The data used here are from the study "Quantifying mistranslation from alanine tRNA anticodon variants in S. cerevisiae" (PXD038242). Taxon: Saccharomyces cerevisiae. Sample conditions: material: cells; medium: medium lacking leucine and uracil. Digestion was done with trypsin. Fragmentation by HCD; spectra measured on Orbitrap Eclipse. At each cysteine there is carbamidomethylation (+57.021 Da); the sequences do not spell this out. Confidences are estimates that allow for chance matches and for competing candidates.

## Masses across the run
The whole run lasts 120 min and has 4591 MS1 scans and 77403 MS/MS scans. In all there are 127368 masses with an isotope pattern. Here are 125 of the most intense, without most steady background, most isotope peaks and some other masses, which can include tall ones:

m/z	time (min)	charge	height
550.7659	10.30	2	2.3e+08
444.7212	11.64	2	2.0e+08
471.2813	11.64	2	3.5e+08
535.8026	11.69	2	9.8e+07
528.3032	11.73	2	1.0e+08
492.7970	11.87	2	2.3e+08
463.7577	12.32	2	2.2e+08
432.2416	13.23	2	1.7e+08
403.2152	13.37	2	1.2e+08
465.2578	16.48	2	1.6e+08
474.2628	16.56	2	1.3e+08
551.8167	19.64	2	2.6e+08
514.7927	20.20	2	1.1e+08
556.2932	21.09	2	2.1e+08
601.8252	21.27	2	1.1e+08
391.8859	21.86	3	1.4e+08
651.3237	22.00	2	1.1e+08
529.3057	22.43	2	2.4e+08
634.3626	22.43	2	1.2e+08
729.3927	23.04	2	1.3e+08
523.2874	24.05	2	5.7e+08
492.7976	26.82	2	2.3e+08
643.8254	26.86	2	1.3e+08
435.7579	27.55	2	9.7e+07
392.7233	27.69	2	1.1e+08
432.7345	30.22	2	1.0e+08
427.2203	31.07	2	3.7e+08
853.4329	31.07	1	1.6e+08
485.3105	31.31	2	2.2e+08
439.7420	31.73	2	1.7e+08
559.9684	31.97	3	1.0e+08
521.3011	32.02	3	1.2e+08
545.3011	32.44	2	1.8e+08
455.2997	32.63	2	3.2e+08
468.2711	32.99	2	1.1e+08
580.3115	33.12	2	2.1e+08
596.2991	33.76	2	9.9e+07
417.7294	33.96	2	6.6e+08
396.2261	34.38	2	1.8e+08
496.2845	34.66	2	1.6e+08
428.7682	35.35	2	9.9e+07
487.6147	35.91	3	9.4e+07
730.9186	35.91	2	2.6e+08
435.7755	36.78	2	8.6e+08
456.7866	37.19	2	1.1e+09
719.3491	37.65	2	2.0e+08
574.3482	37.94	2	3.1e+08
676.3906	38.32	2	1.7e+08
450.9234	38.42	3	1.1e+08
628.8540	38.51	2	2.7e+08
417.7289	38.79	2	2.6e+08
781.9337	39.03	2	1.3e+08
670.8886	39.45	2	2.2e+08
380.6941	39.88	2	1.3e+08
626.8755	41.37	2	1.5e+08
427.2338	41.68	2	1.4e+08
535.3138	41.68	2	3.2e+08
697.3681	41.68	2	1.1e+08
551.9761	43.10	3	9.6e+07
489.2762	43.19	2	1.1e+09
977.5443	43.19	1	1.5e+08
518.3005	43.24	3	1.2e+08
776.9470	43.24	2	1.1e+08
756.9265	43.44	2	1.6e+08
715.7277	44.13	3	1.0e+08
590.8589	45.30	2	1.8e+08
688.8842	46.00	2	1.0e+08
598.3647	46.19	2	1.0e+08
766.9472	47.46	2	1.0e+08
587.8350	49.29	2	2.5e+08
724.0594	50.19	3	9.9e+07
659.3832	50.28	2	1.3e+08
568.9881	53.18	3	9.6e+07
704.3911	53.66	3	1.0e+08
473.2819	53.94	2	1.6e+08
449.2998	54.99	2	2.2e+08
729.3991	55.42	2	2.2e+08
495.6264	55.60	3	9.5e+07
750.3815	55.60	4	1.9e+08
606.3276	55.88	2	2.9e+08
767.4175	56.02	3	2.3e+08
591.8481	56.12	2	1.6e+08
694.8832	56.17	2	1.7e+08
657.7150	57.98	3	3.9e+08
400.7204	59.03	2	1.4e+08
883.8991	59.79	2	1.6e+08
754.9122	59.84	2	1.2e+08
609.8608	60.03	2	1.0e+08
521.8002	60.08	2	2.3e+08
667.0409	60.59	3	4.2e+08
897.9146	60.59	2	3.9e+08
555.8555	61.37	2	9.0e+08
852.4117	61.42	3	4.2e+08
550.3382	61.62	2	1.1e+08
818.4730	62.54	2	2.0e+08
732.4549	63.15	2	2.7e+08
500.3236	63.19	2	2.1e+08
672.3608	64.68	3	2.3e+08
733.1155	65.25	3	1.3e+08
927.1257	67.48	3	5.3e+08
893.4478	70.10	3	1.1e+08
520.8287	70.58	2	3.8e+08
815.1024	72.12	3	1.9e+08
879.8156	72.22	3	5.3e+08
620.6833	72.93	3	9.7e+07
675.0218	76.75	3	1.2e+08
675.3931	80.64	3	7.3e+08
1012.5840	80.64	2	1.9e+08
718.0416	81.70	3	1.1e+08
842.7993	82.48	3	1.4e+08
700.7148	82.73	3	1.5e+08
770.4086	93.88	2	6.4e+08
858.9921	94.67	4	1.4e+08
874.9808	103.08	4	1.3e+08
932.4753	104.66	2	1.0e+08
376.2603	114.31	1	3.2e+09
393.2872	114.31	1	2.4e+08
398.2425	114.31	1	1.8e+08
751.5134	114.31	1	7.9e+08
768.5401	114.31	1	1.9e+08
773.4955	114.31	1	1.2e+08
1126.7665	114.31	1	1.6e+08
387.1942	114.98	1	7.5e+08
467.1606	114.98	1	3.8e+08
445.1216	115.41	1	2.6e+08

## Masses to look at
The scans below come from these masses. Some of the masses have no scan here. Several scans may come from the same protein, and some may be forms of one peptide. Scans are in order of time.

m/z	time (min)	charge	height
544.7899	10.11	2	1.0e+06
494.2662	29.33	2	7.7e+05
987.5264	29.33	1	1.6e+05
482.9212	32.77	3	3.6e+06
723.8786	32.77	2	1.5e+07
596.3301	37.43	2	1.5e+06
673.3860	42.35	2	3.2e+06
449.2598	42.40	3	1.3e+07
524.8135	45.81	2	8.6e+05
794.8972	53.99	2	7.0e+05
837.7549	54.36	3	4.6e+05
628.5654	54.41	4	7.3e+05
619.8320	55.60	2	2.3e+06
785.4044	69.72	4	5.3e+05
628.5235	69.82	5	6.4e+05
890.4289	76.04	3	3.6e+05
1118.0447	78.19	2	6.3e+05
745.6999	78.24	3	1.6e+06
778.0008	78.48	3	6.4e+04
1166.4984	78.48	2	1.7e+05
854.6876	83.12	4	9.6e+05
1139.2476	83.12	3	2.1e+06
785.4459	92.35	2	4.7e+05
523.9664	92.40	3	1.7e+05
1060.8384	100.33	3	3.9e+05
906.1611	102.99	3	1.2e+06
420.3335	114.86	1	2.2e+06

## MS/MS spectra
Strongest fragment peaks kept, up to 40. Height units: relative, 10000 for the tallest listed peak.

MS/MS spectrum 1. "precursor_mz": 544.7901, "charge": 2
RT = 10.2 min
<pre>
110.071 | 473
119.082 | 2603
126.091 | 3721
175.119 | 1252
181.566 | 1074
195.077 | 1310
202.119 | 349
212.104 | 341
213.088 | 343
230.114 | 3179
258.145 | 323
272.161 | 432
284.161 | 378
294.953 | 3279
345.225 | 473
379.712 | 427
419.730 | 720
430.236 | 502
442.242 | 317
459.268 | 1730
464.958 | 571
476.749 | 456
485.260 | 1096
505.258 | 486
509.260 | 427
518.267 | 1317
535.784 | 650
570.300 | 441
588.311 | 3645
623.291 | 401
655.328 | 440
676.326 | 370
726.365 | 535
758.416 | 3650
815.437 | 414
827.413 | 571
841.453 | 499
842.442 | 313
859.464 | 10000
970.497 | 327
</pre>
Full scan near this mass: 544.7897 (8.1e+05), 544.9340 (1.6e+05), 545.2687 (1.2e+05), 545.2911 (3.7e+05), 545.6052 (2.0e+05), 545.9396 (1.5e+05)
Annotated peaks:
y1 +R 175.119
y2 +K[+42.0106] 345.225
y3 +N 459.268
y4 +E 588.311
y5 +K[+42.0106] 758.416
y5(2+) 379.712
y6 +T 859.464
y6(2+) 430.236
b2 +TQ 230.114
y3-17 442.242
y4-18 570.300
y6-18 841.453
y6-17 842.442
y7-17 970.497
y7-18(2+) 485.260
b2-18 212.104
b2-17 213.088
a2 202.119
parent-18(2+) 535.784
TK[+42.0106] internal 272.161
immonium K(ac)-17 126.091
Leading candidate: TQTK[+42.0106]ENK[+42.0106]R [0.90]

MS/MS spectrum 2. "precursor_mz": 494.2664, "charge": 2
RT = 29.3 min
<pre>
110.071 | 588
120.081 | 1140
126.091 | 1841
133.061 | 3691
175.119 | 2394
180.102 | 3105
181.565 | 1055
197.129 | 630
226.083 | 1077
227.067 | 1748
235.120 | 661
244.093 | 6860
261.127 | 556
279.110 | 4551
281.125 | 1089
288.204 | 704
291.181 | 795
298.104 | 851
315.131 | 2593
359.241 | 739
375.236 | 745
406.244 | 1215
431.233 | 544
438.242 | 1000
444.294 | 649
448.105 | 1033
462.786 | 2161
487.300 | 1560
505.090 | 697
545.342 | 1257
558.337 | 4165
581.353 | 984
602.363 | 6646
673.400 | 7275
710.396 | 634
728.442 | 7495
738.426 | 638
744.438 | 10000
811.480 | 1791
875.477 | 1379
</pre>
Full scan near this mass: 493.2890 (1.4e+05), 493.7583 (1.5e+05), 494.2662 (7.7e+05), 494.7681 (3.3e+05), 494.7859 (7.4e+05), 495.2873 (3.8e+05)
Annotated peaks:
y1 +R 175.119
y2 +I 288.204
y3 +S 375.236
y5 +GL 545.342
y6 +G 602.363
y7 +A 673.400
y8 +A 744.438
b2 +DQ 244.093
b3 +A 315.131
b2-18 226.083
b2-17 227.067
b3-17 298.104
Leading candidate: DQAAGGLSIR [0.99]

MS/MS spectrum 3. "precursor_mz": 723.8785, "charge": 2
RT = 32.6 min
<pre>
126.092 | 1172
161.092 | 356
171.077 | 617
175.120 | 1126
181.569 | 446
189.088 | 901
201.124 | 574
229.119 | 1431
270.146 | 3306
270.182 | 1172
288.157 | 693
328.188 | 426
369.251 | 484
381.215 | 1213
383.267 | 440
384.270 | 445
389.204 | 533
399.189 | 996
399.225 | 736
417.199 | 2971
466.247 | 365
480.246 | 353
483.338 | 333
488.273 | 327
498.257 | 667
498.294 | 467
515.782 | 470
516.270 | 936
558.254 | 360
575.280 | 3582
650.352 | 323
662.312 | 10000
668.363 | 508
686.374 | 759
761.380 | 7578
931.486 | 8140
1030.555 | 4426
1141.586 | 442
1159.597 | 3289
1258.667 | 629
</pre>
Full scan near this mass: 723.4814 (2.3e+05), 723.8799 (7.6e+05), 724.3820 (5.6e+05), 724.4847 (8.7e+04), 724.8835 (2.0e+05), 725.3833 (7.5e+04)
Annotated peaks:
y1 +R 175.120
y5 575.280
y6 +S 662.312
y7 +V 761.380
y8 +K[+42.0106] 931.486
y8(2+) 466.247
y9 +V 1030.555
y9(2+) 515.782
y10 +E 1159.597
y11 +V 1258.667
b2 +ST 189.088
b3 +V 288.157
b4 +E 417.199
b5 +V 516.270
b6 +K[+42.0106] 686.374
y5-17 558.254
y10-18 1141.586
b2-18 171.077
b3-18 270.146
b4-18 399.189
b5-18 498.257
b6-18 668.363
a2 161.092
a4 389.204
a5 488.273
TV internal 201.124
VE internal 229.119
VK[+42.0106] internal 270.182
VEV internal 328.188
VK[+42.0106]V internal 369.251
EVK[+42.0106]-18 internal 381.215
EVK[+42.0106] internal 399.225
VEVK[+42.0106] internal 498.294
immonium K(ac)-17 126.092
Leading candidate: STVEVK[+42.0106]VSPTSDR [0.99]

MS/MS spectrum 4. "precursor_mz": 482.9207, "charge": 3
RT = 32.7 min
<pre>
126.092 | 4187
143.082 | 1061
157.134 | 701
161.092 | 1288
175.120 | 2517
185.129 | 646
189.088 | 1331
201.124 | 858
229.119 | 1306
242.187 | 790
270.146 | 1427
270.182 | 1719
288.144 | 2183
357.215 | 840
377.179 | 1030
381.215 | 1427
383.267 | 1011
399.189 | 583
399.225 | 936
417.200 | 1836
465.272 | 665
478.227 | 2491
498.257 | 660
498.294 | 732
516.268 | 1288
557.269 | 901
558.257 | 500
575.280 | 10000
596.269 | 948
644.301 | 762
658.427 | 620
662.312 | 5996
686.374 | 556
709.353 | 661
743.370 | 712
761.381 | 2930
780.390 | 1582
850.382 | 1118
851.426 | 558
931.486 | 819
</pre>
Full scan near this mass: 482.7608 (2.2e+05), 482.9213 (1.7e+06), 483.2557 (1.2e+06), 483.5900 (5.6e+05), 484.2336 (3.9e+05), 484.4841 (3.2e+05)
The same neutral mass as scan 3, at another charge and at about the same time. Shared peaks include that scan's b4, b5, b6, y1, y5, y6, y7 and y8.
Annotated peaks:
y1 +R 175.120
y3 +SD 377.179
y4 +T 478.227
y5 +P 575.280
y5(2+) 288.144
y6 +S 662.312
y7 +V 761.381
y8 +K[+42.0106] 931.486
b2 +ST 189.088
b4 +VE 417.200
b5 +V 516.268
b6 +K[+42.0106] 686.374
y5-18 557.269
y5-17 558.257
y6-18 644.301
y7-18 743.370
b3-18 270.146
b4-18 399.189
b5-18 498.257
a2 161.092
TV internal 201.124
VE internal 229.119
VK[+42.0106]-28 internal 242.187
VK[+42.0106] internal 270.182
K[+42.0106]VS internal 357.215
EVK[+42.0106]-18 internal 381.215
EVK[+42.0106] internal 399.225
VEVK[+42.0106] internal 498.294
immonium K(ac)-17 126.092
Leading candidate: STVEVK[+42.0106]VSPTSDR [0.99]

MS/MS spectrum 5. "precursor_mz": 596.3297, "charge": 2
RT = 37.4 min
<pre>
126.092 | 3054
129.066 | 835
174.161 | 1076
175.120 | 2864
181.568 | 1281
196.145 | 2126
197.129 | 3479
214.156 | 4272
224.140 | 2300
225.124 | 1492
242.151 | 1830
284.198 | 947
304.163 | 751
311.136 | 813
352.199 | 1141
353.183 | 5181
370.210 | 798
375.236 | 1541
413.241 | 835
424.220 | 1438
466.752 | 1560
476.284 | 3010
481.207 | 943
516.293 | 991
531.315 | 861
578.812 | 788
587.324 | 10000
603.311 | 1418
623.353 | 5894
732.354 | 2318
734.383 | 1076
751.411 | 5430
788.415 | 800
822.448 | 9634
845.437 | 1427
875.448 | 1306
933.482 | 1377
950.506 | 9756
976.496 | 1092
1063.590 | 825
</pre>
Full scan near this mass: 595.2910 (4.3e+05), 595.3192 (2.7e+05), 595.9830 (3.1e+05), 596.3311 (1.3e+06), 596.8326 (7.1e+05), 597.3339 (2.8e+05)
Annotated peaks:
y1 +R 175.120
y3 +TV 375.236
y4 +T 476.284
y5 +F 623.353
y6 +Q 751.411
y7 +A 822.448
y8 +Q 950.506
y9 +L 1063.590
b2 +QL 242.151
b3 +Q 370.210
y6-17 734.383
y8-17 933.482
y8-18(2+) 466.752
b2-18 224.140
b2-17 225.124
b3-18 352.199
b3-17 353.183
b4-17 424.220
a2 214.156
parent-18(2+) 587.324
Leading candidate: QLQAQFTTVR [0.99]

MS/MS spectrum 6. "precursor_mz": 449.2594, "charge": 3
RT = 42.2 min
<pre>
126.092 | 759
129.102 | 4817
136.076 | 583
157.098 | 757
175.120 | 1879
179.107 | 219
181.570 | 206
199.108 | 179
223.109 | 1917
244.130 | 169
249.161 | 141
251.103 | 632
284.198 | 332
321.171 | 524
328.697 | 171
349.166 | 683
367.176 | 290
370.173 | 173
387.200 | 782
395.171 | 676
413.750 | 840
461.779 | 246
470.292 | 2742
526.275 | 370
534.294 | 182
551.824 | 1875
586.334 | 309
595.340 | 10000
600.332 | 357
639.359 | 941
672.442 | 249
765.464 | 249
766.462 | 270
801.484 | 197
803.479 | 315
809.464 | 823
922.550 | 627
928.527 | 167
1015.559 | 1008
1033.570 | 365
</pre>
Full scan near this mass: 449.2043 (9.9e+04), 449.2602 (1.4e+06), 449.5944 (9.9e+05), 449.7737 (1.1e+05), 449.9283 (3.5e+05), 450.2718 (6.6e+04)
Annotated peaks:
y1 +R 175.120
y3 +PD 387.200
y5(2+) +LR 328.697
y6(2+) +K[+42.0106] 413.750
y7(2+) +L 470.292
y8(2+) +Y 551.824
y9(2+) +S 595.340
b2 +GV 157.098
b3 +S 244.130
b10(2+) 586.334
y3-17 370.173
y4-17 526.275
y5-17 639.359
y6-17 809.464
y7-17 922.550
y7-17(2+) 461.779
a2 129.102
SY-28 internal 223.109
SY internal 251.103
LK[+42.0106] internal 284.198
SYLK[+42.0106] internal 534.294
immonium K(ac)-17 126.092
immonium Y 136.076
Leading candidate: GVSYLK[+42.0106]LRPDR [0.99]

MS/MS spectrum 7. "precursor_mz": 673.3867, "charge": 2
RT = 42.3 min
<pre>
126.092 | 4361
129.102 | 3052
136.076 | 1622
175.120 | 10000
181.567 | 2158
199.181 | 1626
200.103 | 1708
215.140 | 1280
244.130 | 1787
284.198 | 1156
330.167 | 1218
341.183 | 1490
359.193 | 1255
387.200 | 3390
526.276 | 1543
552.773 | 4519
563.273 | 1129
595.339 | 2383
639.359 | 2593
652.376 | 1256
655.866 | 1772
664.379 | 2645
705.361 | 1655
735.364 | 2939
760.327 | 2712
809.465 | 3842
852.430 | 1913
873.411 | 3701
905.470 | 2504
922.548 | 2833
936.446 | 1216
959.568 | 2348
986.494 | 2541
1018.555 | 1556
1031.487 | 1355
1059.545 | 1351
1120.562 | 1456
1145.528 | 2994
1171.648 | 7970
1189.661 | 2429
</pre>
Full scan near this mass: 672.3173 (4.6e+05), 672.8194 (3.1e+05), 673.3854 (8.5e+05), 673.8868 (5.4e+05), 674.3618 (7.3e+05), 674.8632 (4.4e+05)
Same neutral mass as scan 6, at another charge and at about the same time. Shared peaks include scan 6's b3, y1, y3 and y9(2+).
Annotated peaks:
y1 +R 175.120
y3 +PD 387.200
y9 1189.661
y9(2+) 595.339
b3 +GVS 244.130
b8 959.568
b10 +PD 1171.648
y4-17 526.276
y5-17 639.359
y6-17 809.465
y7-17 922.548
a2 129.102
parent-18(2+) 664.379
LK[+42.0106] internal 284.198
immonium K(ac)-17 126.092
immonium Y 136.076
Leading candidate: GVSYLK[+42.0106]LRPDR [0.90]

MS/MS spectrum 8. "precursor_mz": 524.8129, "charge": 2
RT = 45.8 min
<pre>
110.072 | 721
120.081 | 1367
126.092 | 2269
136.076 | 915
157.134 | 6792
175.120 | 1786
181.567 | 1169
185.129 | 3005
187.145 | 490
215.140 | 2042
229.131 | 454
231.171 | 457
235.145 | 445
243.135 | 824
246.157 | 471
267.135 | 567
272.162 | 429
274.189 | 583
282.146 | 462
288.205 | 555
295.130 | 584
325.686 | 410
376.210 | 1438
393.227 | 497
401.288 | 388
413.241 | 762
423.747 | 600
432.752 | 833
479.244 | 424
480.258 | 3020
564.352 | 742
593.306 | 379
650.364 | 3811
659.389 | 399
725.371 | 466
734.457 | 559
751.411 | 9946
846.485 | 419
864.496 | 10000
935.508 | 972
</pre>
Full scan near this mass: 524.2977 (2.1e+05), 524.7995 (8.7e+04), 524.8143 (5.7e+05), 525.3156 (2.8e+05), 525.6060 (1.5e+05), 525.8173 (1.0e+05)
Annotated peaks:
y1 +R 175.120
y2 +A 246.157
y3 +F 393.227
y4 +S 480.258
y5 +K[+42.0106] 650.364
y5(2+) 325.686
y6 +T 751.411
y6(2+) 376.210
y7 +I 864.496
y7(2+) 432.752
b2 +AI 185.129
y2-17 229.131
y7-18 846.485
y7-18(2+) 423.747
a2 157.134
IT-28 internal 187.145
IT internal 215.140
TK[+42.0106] internal 272.162
immonium F 120.081
immonium K(ac)-17 126.092
Leading candidate: AIITK[+42.0106]SFAR [0.99]

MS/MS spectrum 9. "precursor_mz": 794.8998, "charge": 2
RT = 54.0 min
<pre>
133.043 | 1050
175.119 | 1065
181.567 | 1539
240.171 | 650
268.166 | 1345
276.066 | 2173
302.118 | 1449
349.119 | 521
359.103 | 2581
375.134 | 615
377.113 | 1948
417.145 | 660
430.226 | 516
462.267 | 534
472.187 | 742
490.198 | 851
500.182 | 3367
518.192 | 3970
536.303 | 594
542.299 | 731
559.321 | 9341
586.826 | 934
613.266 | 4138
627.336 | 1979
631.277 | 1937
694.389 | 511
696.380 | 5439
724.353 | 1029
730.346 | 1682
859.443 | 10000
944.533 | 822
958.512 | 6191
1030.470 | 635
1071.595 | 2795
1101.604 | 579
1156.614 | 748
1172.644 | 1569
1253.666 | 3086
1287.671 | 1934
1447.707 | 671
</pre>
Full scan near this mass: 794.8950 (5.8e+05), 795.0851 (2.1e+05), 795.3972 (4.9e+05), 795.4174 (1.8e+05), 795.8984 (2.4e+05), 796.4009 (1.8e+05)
Annotated peaks:
y1 +R 175.119
y4 +SVT 462.267
y5 +P 559.321
y6 +H 696.380
y7 +Y 859.443
y7(2+) 430.226
y8 +V 958.512
y9 +L 1071.595
y9(2+) 536.303
y10 +T 1172.644
y10(2+) 586.826
y11 +D 1287.671
y12 +C 1447.707
y12(2+) 724.353
b2 +[+42.0106]-VC 302.118
b3 +D 417.145
b4 +T 518.192
b5 +L 631.277
b6 +V 730.346
b8 +YH 1030.470
y5-17 542.299
b4-18 500.182
b5-18 613.266
a4 490.198
CD internal 276.066
CDT-18 internal 359.103
CDT internal 377.113
immonium C(cam) 133.043
Leading candidate: [+42.0106]-VCDTLVYHPSVTR [0.99]

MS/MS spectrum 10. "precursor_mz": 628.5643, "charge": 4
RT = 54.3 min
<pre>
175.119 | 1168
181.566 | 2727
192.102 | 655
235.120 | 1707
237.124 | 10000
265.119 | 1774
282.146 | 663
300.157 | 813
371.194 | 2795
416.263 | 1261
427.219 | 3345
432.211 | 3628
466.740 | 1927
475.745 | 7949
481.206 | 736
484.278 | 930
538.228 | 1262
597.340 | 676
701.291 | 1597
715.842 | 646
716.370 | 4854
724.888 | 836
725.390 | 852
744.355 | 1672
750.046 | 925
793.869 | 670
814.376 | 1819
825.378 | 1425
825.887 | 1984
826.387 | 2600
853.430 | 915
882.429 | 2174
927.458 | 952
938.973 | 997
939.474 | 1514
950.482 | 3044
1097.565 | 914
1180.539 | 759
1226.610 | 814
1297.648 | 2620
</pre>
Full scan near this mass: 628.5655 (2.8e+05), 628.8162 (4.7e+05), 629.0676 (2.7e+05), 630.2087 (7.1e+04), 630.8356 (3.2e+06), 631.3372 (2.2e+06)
Annotated peaks:
y1 +R 175.119
y3 +IQ 416.263
y6 +GQD 716.370
y7 +H 853.430
y7(2+) 427.219
y8 +P 950.482
y8(2+) 475.745
y10 +DD 1180.539
y12(2+) +HL 715.842
y13(2+) +G 744.355
y14(2+) +Y 825.887
y15(2+) +L 882.429
y16(2+) +I 938.973
b2 +TY 265.119
y8-18(2+) 466.740
a2 237.124
PH internal 235.120
EK[+42.0106]-18 internal 282.146
EK[+42.0106] internal 300.157
AEK[+42.0106] internal 371.194
HLDD internal 481.206
AEK[+42.0106]I internal 484.278
y14(2+)+i 826.387
y16(2+)+i 939.474
Leading candidate: TYAEK[+42.0106]ILYGHLDDPHGQDIQR [0.99]

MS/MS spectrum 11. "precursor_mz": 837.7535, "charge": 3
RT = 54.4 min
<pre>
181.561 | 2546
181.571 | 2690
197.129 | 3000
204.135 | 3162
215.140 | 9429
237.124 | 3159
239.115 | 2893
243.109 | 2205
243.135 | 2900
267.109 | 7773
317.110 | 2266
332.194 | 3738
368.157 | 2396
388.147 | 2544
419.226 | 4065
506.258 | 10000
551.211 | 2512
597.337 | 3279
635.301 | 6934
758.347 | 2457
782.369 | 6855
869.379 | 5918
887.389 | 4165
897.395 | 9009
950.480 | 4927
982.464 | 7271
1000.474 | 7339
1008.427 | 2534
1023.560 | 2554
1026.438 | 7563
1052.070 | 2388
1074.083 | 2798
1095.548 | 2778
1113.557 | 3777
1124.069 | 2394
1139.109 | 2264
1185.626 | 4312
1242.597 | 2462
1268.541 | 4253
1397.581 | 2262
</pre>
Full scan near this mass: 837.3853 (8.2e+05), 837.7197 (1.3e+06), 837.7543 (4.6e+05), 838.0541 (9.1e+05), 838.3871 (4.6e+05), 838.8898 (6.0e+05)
Annotated peaks:
y8 950.480
y19(2+) 1124.069
b5 635.301
b17-17(2+) 982.464
a2 237.124
Leading candidate: TYAEK[+42.0106]ILYGHLDDPHGQDIQR [0.35]

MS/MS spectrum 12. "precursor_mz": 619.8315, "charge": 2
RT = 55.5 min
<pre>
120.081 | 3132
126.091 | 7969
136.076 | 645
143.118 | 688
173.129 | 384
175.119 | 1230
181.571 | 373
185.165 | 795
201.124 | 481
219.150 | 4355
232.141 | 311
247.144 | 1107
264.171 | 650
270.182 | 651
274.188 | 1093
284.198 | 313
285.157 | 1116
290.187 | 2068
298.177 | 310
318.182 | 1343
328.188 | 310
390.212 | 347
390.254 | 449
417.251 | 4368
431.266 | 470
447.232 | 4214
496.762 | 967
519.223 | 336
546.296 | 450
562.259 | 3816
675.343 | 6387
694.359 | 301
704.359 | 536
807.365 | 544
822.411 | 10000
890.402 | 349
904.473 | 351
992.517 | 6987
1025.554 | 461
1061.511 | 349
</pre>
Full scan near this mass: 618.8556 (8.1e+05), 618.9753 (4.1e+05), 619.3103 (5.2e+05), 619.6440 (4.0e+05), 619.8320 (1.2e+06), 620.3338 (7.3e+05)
Annotated peaks:
y1 +R 175.119
y2 +G 232.141
y4 +SA 390.212
y5 +G 447.232
y6 +D 562.259
y7 +L 675.343
y8 +F 822.411
y9 +K[+42.0106] 992.517
y9(2+) 496.762
y10(2+) +V 546.296
b2 +FV 247.144
b3 +K[+42.0106] 417.251
a2 219.150
VK[+42.0106] internal 270.182
K[+42.0106]F-28 internal 290.187
K[+42.0106]F internal 318.182
K[+42.0106]FL internal 431.266
immonium F 120.081
immonium K(ac)-17 126.091
immonium K(ac) 143.118
Leading candidate: FVK[+42.0106]FLDGSAGR [0.99]

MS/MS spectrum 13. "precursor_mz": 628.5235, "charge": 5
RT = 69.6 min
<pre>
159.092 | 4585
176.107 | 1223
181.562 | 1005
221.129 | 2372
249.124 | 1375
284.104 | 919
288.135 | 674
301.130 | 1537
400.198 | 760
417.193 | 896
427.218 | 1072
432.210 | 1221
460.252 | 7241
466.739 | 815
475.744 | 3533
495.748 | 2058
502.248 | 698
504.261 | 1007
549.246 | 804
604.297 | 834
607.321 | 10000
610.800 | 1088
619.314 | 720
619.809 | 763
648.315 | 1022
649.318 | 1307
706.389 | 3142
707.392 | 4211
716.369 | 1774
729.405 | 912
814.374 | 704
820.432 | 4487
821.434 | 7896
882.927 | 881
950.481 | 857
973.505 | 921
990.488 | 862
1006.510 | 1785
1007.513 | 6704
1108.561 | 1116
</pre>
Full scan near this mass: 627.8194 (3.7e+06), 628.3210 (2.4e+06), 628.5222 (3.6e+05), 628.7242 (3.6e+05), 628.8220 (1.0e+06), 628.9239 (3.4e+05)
Compared with scan 10, the neutral mass is about 627.35 Da heavier. Recurring here: that scan's y6, y7(2+), y8 and y8(2+).
Annotated peaks:
y6 716.369
y7(2+) +H 427.218
y8 +P 950.481
y8(2+) 475.744
b6 729.405
y8-18(2+) 466.739
Leading candidate: LNRPFTYAEK[+42.0106]ILYGHLDDPHGQDIQR [0.60]

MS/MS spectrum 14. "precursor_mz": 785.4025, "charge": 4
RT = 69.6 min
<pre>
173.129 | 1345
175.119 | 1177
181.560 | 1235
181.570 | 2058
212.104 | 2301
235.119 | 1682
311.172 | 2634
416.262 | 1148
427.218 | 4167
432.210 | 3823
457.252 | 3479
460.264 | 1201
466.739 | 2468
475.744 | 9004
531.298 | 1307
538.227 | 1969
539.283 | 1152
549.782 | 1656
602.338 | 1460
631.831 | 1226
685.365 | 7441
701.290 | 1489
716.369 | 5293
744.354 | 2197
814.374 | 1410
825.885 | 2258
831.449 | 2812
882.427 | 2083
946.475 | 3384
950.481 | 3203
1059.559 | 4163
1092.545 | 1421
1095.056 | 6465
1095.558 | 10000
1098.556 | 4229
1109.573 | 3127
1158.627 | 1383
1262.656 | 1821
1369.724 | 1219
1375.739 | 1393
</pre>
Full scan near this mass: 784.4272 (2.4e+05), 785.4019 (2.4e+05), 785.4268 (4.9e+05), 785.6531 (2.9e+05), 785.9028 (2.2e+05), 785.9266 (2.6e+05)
Against scan 10, this peptide measures about 627.35 Da heavier. Recurring here: scan 10's y3, y6, y7(2+), y8, y8(2+), y13(2+), y14(2+) and y15(2+).
Annotated peaks:
y1 +R 175.119
y3 +IQ 416.262
y6 +GQD 716.369
y7(2+) +H 427.218
y8 +P 950.481
y8(2+) 475.744
y13(2+) 744.354
y14(2+) +Y 825.885
y15(2+) +L 882.427
b9 1092.545
b10 +K[+42.0106] 1262.656
b10(2+) 631.831
b11 +I 1375.739
b18(2+) 1095.056
y8-18(2+) 466.739
b8-17 946.475
PH internal 235.119
b18(2+)+i 1095.558
Leading candidate: LNRPFTYAEK[+42.0106]ILYGHLDDPHGQDIQR [0.90]

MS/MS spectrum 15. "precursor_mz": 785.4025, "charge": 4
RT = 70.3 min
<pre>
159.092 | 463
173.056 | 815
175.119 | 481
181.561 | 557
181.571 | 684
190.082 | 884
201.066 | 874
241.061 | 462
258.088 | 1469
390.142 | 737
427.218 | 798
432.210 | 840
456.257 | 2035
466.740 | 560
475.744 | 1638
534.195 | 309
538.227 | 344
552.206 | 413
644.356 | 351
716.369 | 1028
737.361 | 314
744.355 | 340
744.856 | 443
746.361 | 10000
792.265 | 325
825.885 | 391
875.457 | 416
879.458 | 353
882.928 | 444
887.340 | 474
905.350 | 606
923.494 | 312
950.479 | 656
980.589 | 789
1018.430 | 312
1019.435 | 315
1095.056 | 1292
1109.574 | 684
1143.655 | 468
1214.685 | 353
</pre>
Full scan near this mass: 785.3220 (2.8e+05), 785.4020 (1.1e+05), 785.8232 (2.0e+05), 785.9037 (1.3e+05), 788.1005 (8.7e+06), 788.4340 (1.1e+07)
The same precursor as scan 14. Recurring here: that scan's b18(2+), y1, y6, y7(2+), y8, y8(2+), y13(2+) and y14(2+).
Annotated peaks:
y1 +R 175.119
y6 716.369
y7(2+) +H 427.218
y8 +P 950.479
y8(2+) 475.744
y13(2+) 744.355
y14(2+) +Y 825.885
b15(2+) 923.494
b18(2+) +LDD 1095.056
y8-18(2+) 466.740
y13(2+)+i 744.856
Leading candidate: LNRPFTYAEK[+42.0106]ILYGHLDDPHGQDIQR [0.85]

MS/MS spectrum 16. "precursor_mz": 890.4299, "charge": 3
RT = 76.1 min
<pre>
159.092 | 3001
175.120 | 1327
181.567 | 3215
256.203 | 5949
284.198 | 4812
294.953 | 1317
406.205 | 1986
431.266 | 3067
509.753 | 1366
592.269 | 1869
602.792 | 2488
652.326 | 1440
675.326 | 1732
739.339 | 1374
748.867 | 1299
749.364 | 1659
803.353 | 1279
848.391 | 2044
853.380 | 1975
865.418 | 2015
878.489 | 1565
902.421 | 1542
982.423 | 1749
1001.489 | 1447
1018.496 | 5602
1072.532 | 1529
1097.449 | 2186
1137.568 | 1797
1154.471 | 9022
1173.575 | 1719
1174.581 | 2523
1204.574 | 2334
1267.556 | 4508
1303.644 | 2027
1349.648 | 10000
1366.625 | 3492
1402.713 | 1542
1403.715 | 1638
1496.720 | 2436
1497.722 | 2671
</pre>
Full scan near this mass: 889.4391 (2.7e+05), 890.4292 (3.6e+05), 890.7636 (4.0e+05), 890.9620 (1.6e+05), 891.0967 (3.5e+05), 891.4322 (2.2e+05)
Annotated peaks:
y1 +R 175.120
y4 +GSS 406.205
y6 +GE 592.269
y7 +F 739.339
y8 +N 853.380
y9 +E 982.423
y10 +D 1097.449
y11 +G 1154.471
y12 +I 1267.556
y13 +V 1366.625
b7 848.391
b8 +K[+42.0106] 1018.496
b8(2+) 509.753
b9 +W 1204.574
b9(2+) 602.792
b10 +V 1303.644
b10(2+) 652.326
b11 +V 1402.713
IK[+42.0106]-28 internal 256.203
IK[+42.0106] internal 284.198
immonium W 159.092
b11+i 1403.715
Leading candidate: DYRDQGIK[+42.0106]WVVIGDENFGEGSSR [0.99]

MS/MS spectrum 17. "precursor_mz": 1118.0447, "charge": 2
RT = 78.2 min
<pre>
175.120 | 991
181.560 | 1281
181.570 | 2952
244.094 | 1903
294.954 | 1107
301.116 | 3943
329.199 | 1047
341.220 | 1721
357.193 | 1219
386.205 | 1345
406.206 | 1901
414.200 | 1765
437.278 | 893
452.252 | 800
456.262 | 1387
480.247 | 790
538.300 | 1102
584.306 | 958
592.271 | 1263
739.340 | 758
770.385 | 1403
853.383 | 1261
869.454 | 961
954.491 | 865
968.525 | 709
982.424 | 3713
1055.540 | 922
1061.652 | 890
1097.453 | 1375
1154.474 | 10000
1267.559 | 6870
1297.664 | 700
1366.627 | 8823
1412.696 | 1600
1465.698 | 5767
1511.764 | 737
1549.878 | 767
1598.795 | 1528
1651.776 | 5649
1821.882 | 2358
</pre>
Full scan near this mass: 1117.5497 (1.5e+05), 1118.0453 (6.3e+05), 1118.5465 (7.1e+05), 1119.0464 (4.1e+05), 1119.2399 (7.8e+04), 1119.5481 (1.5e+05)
Relative to scan 16, the neutral mass is about 434.19 Da lighter. Shared peaks include scan 16's y6, y7, y8, y9, y10, y11, y12 and y13. Moved by the same mass: scan 16's b7 to 414.200 (b4 here), b8 to 584.306 (b5 here), b9 to 770.385 (b6 here), b10 to 869.454 (b7 here), b11 to 968.525 (b8 here).
Annotated peaks:
y1 +R 175.120
y4 +GSS 406.206
y6 +GE 592.271
y7 +F 739.340
y8 +N 853.383
y9 +E 982.424
y10 +D 1097.453
y11 +G 1154.474
y12 +I 1267.559
y13 +V 1366.627
y14 +V 1465.698
y15 +W 1651.776
y16 +K[+42.0106] 1821.882
b2 +DQ 244.094
b3 +G 301.116
b4 +I 414.200
b5 +K[+42.0106] 584.306
b6 +W 770.385
b7 +V 869.454
b8 +V 968.525
a4 386.205
K[+42.0106]W-28 internal 329.199
GIK[+42.0106] internal 341.220
K[+42.0106]W internal 357.193
K[+42.0106]WV internal 456.262
Leading candidate: DQGIK[+42.0106]WVVIGDENFGEGSSR [0.99]

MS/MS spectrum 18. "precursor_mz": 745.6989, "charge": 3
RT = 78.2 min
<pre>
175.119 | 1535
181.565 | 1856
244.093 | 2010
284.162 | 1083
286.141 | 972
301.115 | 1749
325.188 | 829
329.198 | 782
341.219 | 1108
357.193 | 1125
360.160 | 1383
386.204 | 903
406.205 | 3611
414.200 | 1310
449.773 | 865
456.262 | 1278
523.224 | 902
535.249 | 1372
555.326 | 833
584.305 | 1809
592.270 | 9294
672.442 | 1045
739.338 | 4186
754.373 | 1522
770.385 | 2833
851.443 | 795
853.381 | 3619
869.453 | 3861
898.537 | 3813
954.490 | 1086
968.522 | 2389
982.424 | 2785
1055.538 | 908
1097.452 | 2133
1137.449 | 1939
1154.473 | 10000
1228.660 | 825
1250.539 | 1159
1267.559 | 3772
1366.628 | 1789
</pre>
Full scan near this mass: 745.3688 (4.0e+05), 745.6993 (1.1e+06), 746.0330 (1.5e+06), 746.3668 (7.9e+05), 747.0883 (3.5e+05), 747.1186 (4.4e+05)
The same neutral mass as scan 17, in a different charge state and at about the same time. Recurring here: that scan's y6, y7, y8, y9, y10, y11, y12 and y13.
Annotated peaks:
y1 +R 175.119
y4 +GSS 406.205
y5 +E 535.249
y6 +G 592.270
y7 +F 739.338
y8 +N 853.381
y9 +E 982.424
y10 +D 1097.452
y11 +G 1154.473
y12 +I 1267.559
y13 +V 1366.628
b2 +DQ 244.093
b3 +G 301.115
b4 +I 414.200
b5 +K[+42.0106] 584.305
b6 +W 770.385
b7 +V 869.453
b8 +V 968.522
y11-17 1137.449
y12-17 1250.539
b7-18 851.443
a4 386.204
IGD internal 286.141
K[+42.0106]W-28 internal 329.198
GIK[+42.0106] internal 341.219
K[+42.0106]W internal 357.193
K[+42.0106]WV internal 456.262
K[+42.0106]WVV internal 555.326
Leading candidate: DQGIK[+42.0106]WVVIGDENFGEGSSR [0.99]

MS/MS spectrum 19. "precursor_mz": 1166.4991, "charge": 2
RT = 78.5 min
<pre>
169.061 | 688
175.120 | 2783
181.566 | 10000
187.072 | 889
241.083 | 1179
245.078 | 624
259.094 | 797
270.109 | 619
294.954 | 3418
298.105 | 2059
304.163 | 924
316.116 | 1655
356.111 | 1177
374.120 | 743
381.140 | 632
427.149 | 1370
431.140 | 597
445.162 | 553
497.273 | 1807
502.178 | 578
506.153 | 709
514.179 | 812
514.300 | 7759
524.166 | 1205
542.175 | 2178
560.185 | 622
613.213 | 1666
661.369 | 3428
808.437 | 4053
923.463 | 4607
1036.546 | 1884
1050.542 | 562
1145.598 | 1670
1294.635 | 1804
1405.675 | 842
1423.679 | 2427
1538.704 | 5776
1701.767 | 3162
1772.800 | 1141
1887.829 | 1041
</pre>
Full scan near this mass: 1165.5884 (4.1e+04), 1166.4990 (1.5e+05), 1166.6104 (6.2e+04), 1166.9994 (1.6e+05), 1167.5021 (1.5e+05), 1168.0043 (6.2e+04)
Annotated peaks:
y1 +R 175.120
y2 +E 304.163
y4 +PI 514.300
y5 +F 661.369
y6 +F 808.437
y7 +D 923.463
y8 +I 1036.546
y10 +EE 1294.635
y11 +E 1423.679
y12 +D 1538.704
y13 +Y 1701.767
y14 +A 1772.800
y15 +D 1887.829
b2 +EG 187.072
b3 +E 316.116
b4 +E 445.162
b5 +D 560.185
y4-17 497.273
y11-18 1405.675
b2-18 169.061
b3-18 298.105
b4-18 427.149
b5-18 542.175
b6-18 613.213
EE-18 internal 241.083
ED internal 245.078
EE internal 259.094
EED-18 internal 356.111
EED internal 374.120
GEED internal 431.140
Leading candidate: EGEEDAYDEEEIDFFPIER [0.99]

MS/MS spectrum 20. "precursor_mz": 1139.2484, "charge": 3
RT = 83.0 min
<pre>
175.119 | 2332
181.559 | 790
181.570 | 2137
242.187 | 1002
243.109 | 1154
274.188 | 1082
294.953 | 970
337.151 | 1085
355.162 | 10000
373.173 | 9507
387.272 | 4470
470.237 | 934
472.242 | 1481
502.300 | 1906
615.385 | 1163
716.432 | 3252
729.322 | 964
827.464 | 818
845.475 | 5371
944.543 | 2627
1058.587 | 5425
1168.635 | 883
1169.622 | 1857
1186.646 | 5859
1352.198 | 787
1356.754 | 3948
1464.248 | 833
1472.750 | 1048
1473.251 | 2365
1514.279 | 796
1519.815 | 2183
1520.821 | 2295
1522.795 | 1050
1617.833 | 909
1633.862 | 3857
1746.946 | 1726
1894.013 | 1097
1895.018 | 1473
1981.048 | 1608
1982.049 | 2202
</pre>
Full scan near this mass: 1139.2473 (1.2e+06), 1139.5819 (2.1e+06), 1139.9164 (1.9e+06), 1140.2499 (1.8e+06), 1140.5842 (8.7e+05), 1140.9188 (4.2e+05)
Annotated peaks:
y1 +R 175.119
y2 +V 274.188
y3 +I 387.272
y4 +D 502.300
y5 +L 615.385
y6 +T 716.432
y7 +E 845.475
y8 +V 944.543
y9 +N 1058.587
y10 +Q 1186.646
y11 +K[+42.0106] 1356.754
y12 +Y 1519.815
y13 +N 1633.862
y14 +I 1746.946
y15 +F 1894.013
y16 +S 1981.048
y24(2+) 1472.750
b3 +DSK[+42.0106] 373.173
b4 +V 472.242
y7-18 827.464
y10-18 1168.635
y10-17 1169.622
b3-18 355.162
NQ internal 243.109
NQNL internal 470.237
y24(2+)+i 1473.251
y12+i 1520.821
y15+i 1895.018
y16+i 1982.049
Leading candidate: DSK[+42.0106]VNQNLLEDHSFINYK[+42.0106]QNVETLDIVR [0.90]

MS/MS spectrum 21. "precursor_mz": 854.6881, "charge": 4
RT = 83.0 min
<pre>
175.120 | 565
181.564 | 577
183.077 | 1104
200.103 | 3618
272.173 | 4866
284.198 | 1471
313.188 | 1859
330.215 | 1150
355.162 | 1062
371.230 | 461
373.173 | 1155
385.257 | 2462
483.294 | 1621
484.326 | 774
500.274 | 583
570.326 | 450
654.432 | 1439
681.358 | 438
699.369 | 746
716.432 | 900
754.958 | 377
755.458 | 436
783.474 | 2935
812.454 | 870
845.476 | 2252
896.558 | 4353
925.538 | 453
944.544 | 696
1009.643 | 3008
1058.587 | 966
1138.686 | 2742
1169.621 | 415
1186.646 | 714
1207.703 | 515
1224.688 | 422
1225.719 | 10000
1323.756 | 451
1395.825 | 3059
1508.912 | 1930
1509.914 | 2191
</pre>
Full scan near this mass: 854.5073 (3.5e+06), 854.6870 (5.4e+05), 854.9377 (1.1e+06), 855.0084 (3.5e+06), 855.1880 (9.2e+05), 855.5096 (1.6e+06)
Annotated peaks:
y1 +R 175.120
y6 716.432
y7 +E 845.476
y8 +V 944.544
y9 +N 1058.587
y10 +Q 1186.646
b3 +DSK[+42.0106] 373.173
y10-17 1169.621
b3-18 355.162
Leading candidate: DSK[+42.0106]VNQNLLEDHSFINYK[+42.0106]QNVETLDIVR [0.40]

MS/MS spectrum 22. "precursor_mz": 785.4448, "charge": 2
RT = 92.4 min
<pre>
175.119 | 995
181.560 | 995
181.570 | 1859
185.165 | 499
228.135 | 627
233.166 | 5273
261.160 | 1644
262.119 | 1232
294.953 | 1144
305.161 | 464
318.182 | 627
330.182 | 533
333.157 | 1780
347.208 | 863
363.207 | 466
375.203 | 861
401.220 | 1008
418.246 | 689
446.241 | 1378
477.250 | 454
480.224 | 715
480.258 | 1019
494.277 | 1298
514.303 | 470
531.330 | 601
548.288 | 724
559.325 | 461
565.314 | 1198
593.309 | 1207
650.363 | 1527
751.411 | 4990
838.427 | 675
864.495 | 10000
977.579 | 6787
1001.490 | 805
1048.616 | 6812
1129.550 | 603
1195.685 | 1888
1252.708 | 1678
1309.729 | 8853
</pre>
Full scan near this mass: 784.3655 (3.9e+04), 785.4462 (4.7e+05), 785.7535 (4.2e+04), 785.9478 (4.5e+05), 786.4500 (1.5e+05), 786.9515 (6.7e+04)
Compared with scan 8, this peptide measures about 521.26 Da heavier. The peaks in common include that scan's y1, y4, y5, y6 and y7.
Annotated peaks:
y1 +R 175.119
y4 +SFA 480.258
y5 +K[+42.0106] 650.363
y6 +T 751.411
y7 +I 864.495
y8 +I 977.579
y9 +A 1048.616
y10 +F 1195.685
y11 +G 1252.708
y12 +G 1309.729
b2 +FL 261.160
b3 +G 318.182
b4 +G 375.203
b6 +FA 593.309
a2 233.166
a4 347.208
a6 565.314
LGG internal 228.135
GGF internal 262.119
GGFA internal 333.157
Leading candidate: FLGGFAIITK[+42.0106]SFAR [0.99]

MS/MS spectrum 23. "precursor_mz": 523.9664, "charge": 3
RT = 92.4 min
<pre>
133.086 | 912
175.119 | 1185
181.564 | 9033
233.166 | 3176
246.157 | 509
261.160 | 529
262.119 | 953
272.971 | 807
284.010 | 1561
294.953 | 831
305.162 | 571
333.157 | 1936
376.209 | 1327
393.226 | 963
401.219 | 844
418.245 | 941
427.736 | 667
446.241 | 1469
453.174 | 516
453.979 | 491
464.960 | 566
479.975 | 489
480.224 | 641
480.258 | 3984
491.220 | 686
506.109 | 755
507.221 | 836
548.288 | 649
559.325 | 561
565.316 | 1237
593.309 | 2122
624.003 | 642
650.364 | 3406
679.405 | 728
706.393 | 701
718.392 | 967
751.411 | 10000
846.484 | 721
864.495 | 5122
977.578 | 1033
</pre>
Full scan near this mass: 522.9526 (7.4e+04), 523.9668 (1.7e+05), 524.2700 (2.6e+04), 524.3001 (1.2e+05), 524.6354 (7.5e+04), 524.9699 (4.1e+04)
Same neutral mass as scan 22, at another charge and at about the same time. The peaks in common include scan 22's b2, b6, y1, y4, y5, y6, y7 and y8.
Annotated peaks:
y1 +R 175.119
y2 +A 246.157
y3 +F 393.226
y4 +S 480.258
y5 +K[+42.0106] 650.364
y6 +T 751.411
y6(2+) 376.209
y7 +I 864.495
y8 +I 977.578
b2 +FL 261.160
b6 593.309
b7 +I 706.393
y7-18 846.484
a2 233.166
a6 565.316
GGF internal 262.119
GGFA internal 333.157
Leading candidate: FLGGFAIITK[+42.0106]SFAR [0.99]

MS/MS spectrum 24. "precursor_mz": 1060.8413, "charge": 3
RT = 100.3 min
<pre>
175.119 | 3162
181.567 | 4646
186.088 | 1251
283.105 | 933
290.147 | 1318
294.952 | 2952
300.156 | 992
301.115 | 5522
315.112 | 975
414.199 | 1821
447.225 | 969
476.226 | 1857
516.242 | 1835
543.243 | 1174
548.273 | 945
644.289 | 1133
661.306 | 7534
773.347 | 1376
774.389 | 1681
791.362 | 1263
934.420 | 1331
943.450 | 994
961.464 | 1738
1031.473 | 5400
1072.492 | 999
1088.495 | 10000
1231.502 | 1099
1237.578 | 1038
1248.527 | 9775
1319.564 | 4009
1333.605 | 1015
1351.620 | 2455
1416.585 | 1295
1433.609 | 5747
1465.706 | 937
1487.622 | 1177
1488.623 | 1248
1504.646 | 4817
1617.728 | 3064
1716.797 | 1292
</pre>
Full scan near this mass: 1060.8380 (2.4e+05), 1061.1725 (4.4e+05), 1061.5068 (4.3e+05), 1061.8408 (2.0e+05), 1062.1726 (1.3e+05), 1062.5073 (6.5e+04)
Annotated peaks:
y1 +R 175.119
y2 +D 290.147
y3 +W 476.226
y5 +GQ 661.306
y6 +I 774.389
y7 +C 934.420
y8 +P 1031.473
y8(2+) 516.242
y9 +G 1088.495
y10 +C 1248.527
y11 +A 1319.564
y12 +N 1433.609
y13 +A 1504.646
y14 +L 1617.728
y15 +V 1716.797
b3 +DGQ 301.115
b4 +L 414.199
b5 +E 543.243
b6 +T 644.289
b7 +F 791.362
b8 +K[+42.0106] 961.464
b10 +EF 1237.578
b12 +GG 1351.620
y10-17 1231.502
y12-17 1416.585
y13-17 1487.622
b3-18 283.105
b7-18 773.347
b8-18 943.450
b9-18 1072.492
b12-18 1333.605
GQ internal 186.088
K[+42.0106]E internal 300.156
CGP internal 315.112
FK[+42.0106]E internal 447.225
ETFK[+42.0106] internal 548.273
y13-17+i 1488.623
Leading candidate: DGQLETFK[+42.0106]EFGGIVLANACGPCIGQWDR [0.99]

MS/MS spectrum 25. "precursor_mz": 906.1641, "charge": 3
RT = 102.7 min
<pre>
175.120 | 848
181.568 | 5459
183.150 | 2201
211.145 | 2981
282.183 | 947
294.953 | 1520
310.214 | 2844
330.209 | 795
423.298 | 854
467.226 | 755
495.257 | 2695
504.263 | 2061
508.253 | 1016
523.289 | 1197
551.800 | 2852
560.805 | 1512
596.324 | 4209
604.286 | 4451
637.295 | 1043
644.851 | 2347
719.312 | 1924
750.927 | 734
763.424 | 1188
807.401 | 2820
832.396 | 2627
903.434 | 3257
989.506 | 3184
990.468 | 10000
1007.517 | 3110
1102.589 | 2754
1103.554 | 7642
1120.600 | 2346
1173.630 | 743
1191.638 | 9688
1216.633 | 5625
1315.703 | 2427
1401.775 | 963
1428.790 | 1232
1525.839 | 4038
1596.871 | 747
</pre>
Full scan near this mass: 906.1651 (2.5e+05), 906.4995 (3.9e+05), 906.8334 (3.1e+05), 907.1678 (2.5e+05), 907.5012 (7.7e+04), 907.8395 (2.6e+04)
Annotated peaks:
y1 +R 175.120
y3 +YE 467.226
y4 +H 604.286
y5 +D 719.312
y6 +L 832.396
y7 +A 903.434
y8 +S 990.468
y9 +L 1103.554
y10 +L 1216.633
y11 +V 1315.703
y12 +L 1428.790
y13 +P 1525.839
y13(2+) 763.424
y14 +A 1596.871
b4 508.253
b5 +E 637.295
b6 +K[+42.0106] 807.401
b8 +VT 1007.517
b8(2+) 504.263
b9 +I 1120.600
b9(2+) 560.805
b10 +A 1191.638
b10(2+) 596.324
b11(2+) +P 644.851
b12 +L 1401.775
b13(2+) +V 750.927
b8-18 989.506
b8-18(2+) 495.257
b9-18 1102.589
b9-18(2+) 551.800
PL-28 internal 183.150
PL internal 211.145
IAP internal 282.183
PLV internal 310.214
PLVL internal 423.298
Leading candidate: [+42.0106]-SLQHEK[+42.0106]VTIAPLVLLSALDHYER [0.99]

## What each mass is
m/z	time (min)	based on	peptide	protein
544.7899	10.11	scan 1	TQTK[+42.0106]ENK[+42.0106]R	RPN8
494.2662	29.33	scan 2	DQAAGGLSIR	RPN8
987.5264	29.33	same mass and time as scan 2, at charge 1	DQAAGGLSIR	RPN8
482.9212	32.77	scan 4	STVEVK[+42.0106]VSPTSDR	ACO1
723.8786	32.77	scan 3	STVEVK[+42.0106]VSPTSDR	ACO1
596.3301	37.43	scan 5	QLQAQFTTVR	PEX11
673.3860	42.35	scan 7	GVSYLK[+42.0106]LRPDR	ACO1
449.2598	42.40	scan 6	GVSYLK[+42.0106]LRPDR	ACO1
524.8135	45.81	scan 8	AIITK[+42.0106]SFAR	ACO1
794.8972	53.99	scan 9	[+42.0106]-VCDTLVYHPSVTR	PEX11
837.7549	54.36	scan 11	TYAEK[+42.0106]ILYGHLDDPHGQDIQR (only a guess)	ACO1, if the peptide is right
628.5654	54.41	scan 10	TYAEK[+42.0106]ILYGHLDDPHGQDIQR	ACO1
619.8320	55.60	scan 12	FVK[+42.0106]FLDGSAGR	PEX11
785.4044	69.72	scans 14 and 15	LNRPFTYAEK[+42.0106]ILYGHLDDPHGQDIQR	ACO1
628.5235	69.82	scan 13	LNRPFTYAEK[+42.0106]ILYGHLDDPHGQDIQR (uncertain)	ACO1, if the peptide is right
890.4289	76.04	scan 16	DYRDQGIK[+42.0106]WVVIGDENFGEGSSR	ACO1
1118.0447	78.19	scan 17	DQGIK[+42.0106]WVVIGDENFGEGSSR	ACO1
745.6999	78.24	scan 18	DQGIK[+42.0106]WVVIGDENFGEGSSR	ACO1
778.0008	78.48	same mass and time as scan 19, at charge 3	EGEEDAYDEEEIDFFPIER	UGO1
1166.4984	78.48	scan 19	EGEEDAYDEEEIDFFPIER	UGO1
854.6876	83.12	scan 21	DSK[+42.0106]VNQNLLEDHSFINYK[+42.0106]QNVETLDIVR (only a guess)	ACO1, if the peptide is right
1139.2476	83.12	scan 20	DSK[+42.0106]VNQNLLEDHSFINYK[+42.0106]QNVETLDIVR	ACO1
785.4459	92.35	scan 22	FLGGFAIITK[+42.0106]SFAR	ACO1
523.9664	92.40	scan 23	FLGGFAIITK[+42.0106]SFAR	ACO1
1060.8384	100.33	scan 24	DGQLETFK[+42.0106]EFGGIVLANACGPCIGQWDR	ACO1
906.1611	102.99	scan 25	[+42.0106]-SLQHEK[+42.0106]VTIAPLVLLSALDHYER	RPN8
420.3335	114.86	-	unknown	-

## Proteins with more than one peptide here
- Scans 1, 2 and 25: 3 peptides of 26S proteasome regulatory subunit RPN8 (RPN8, Q08723). These scans cover residues 2-32 and 180-189 of its 338 residues.
- Scans 3, 4, 6, 7, 8, 10, 14, 15, 16, 17, 18, 20, 22, 23 and 24: 10 peptides of Aconitate hydratase, mitochondrial (ACO1, P19414). These scans cover residues 25-52, 55-91, 427-454, 549-561, 646-668 and 677-690 of its 778 residues. Scans 11, 13 and 21 may belong here too.
- Scans 5, 9 and 12: 3 peptides of Peroxisomal membrane protein PMP27 (PEX11, Q12462). These scans cover residues 2-25 and 50-59 of its 236 residues.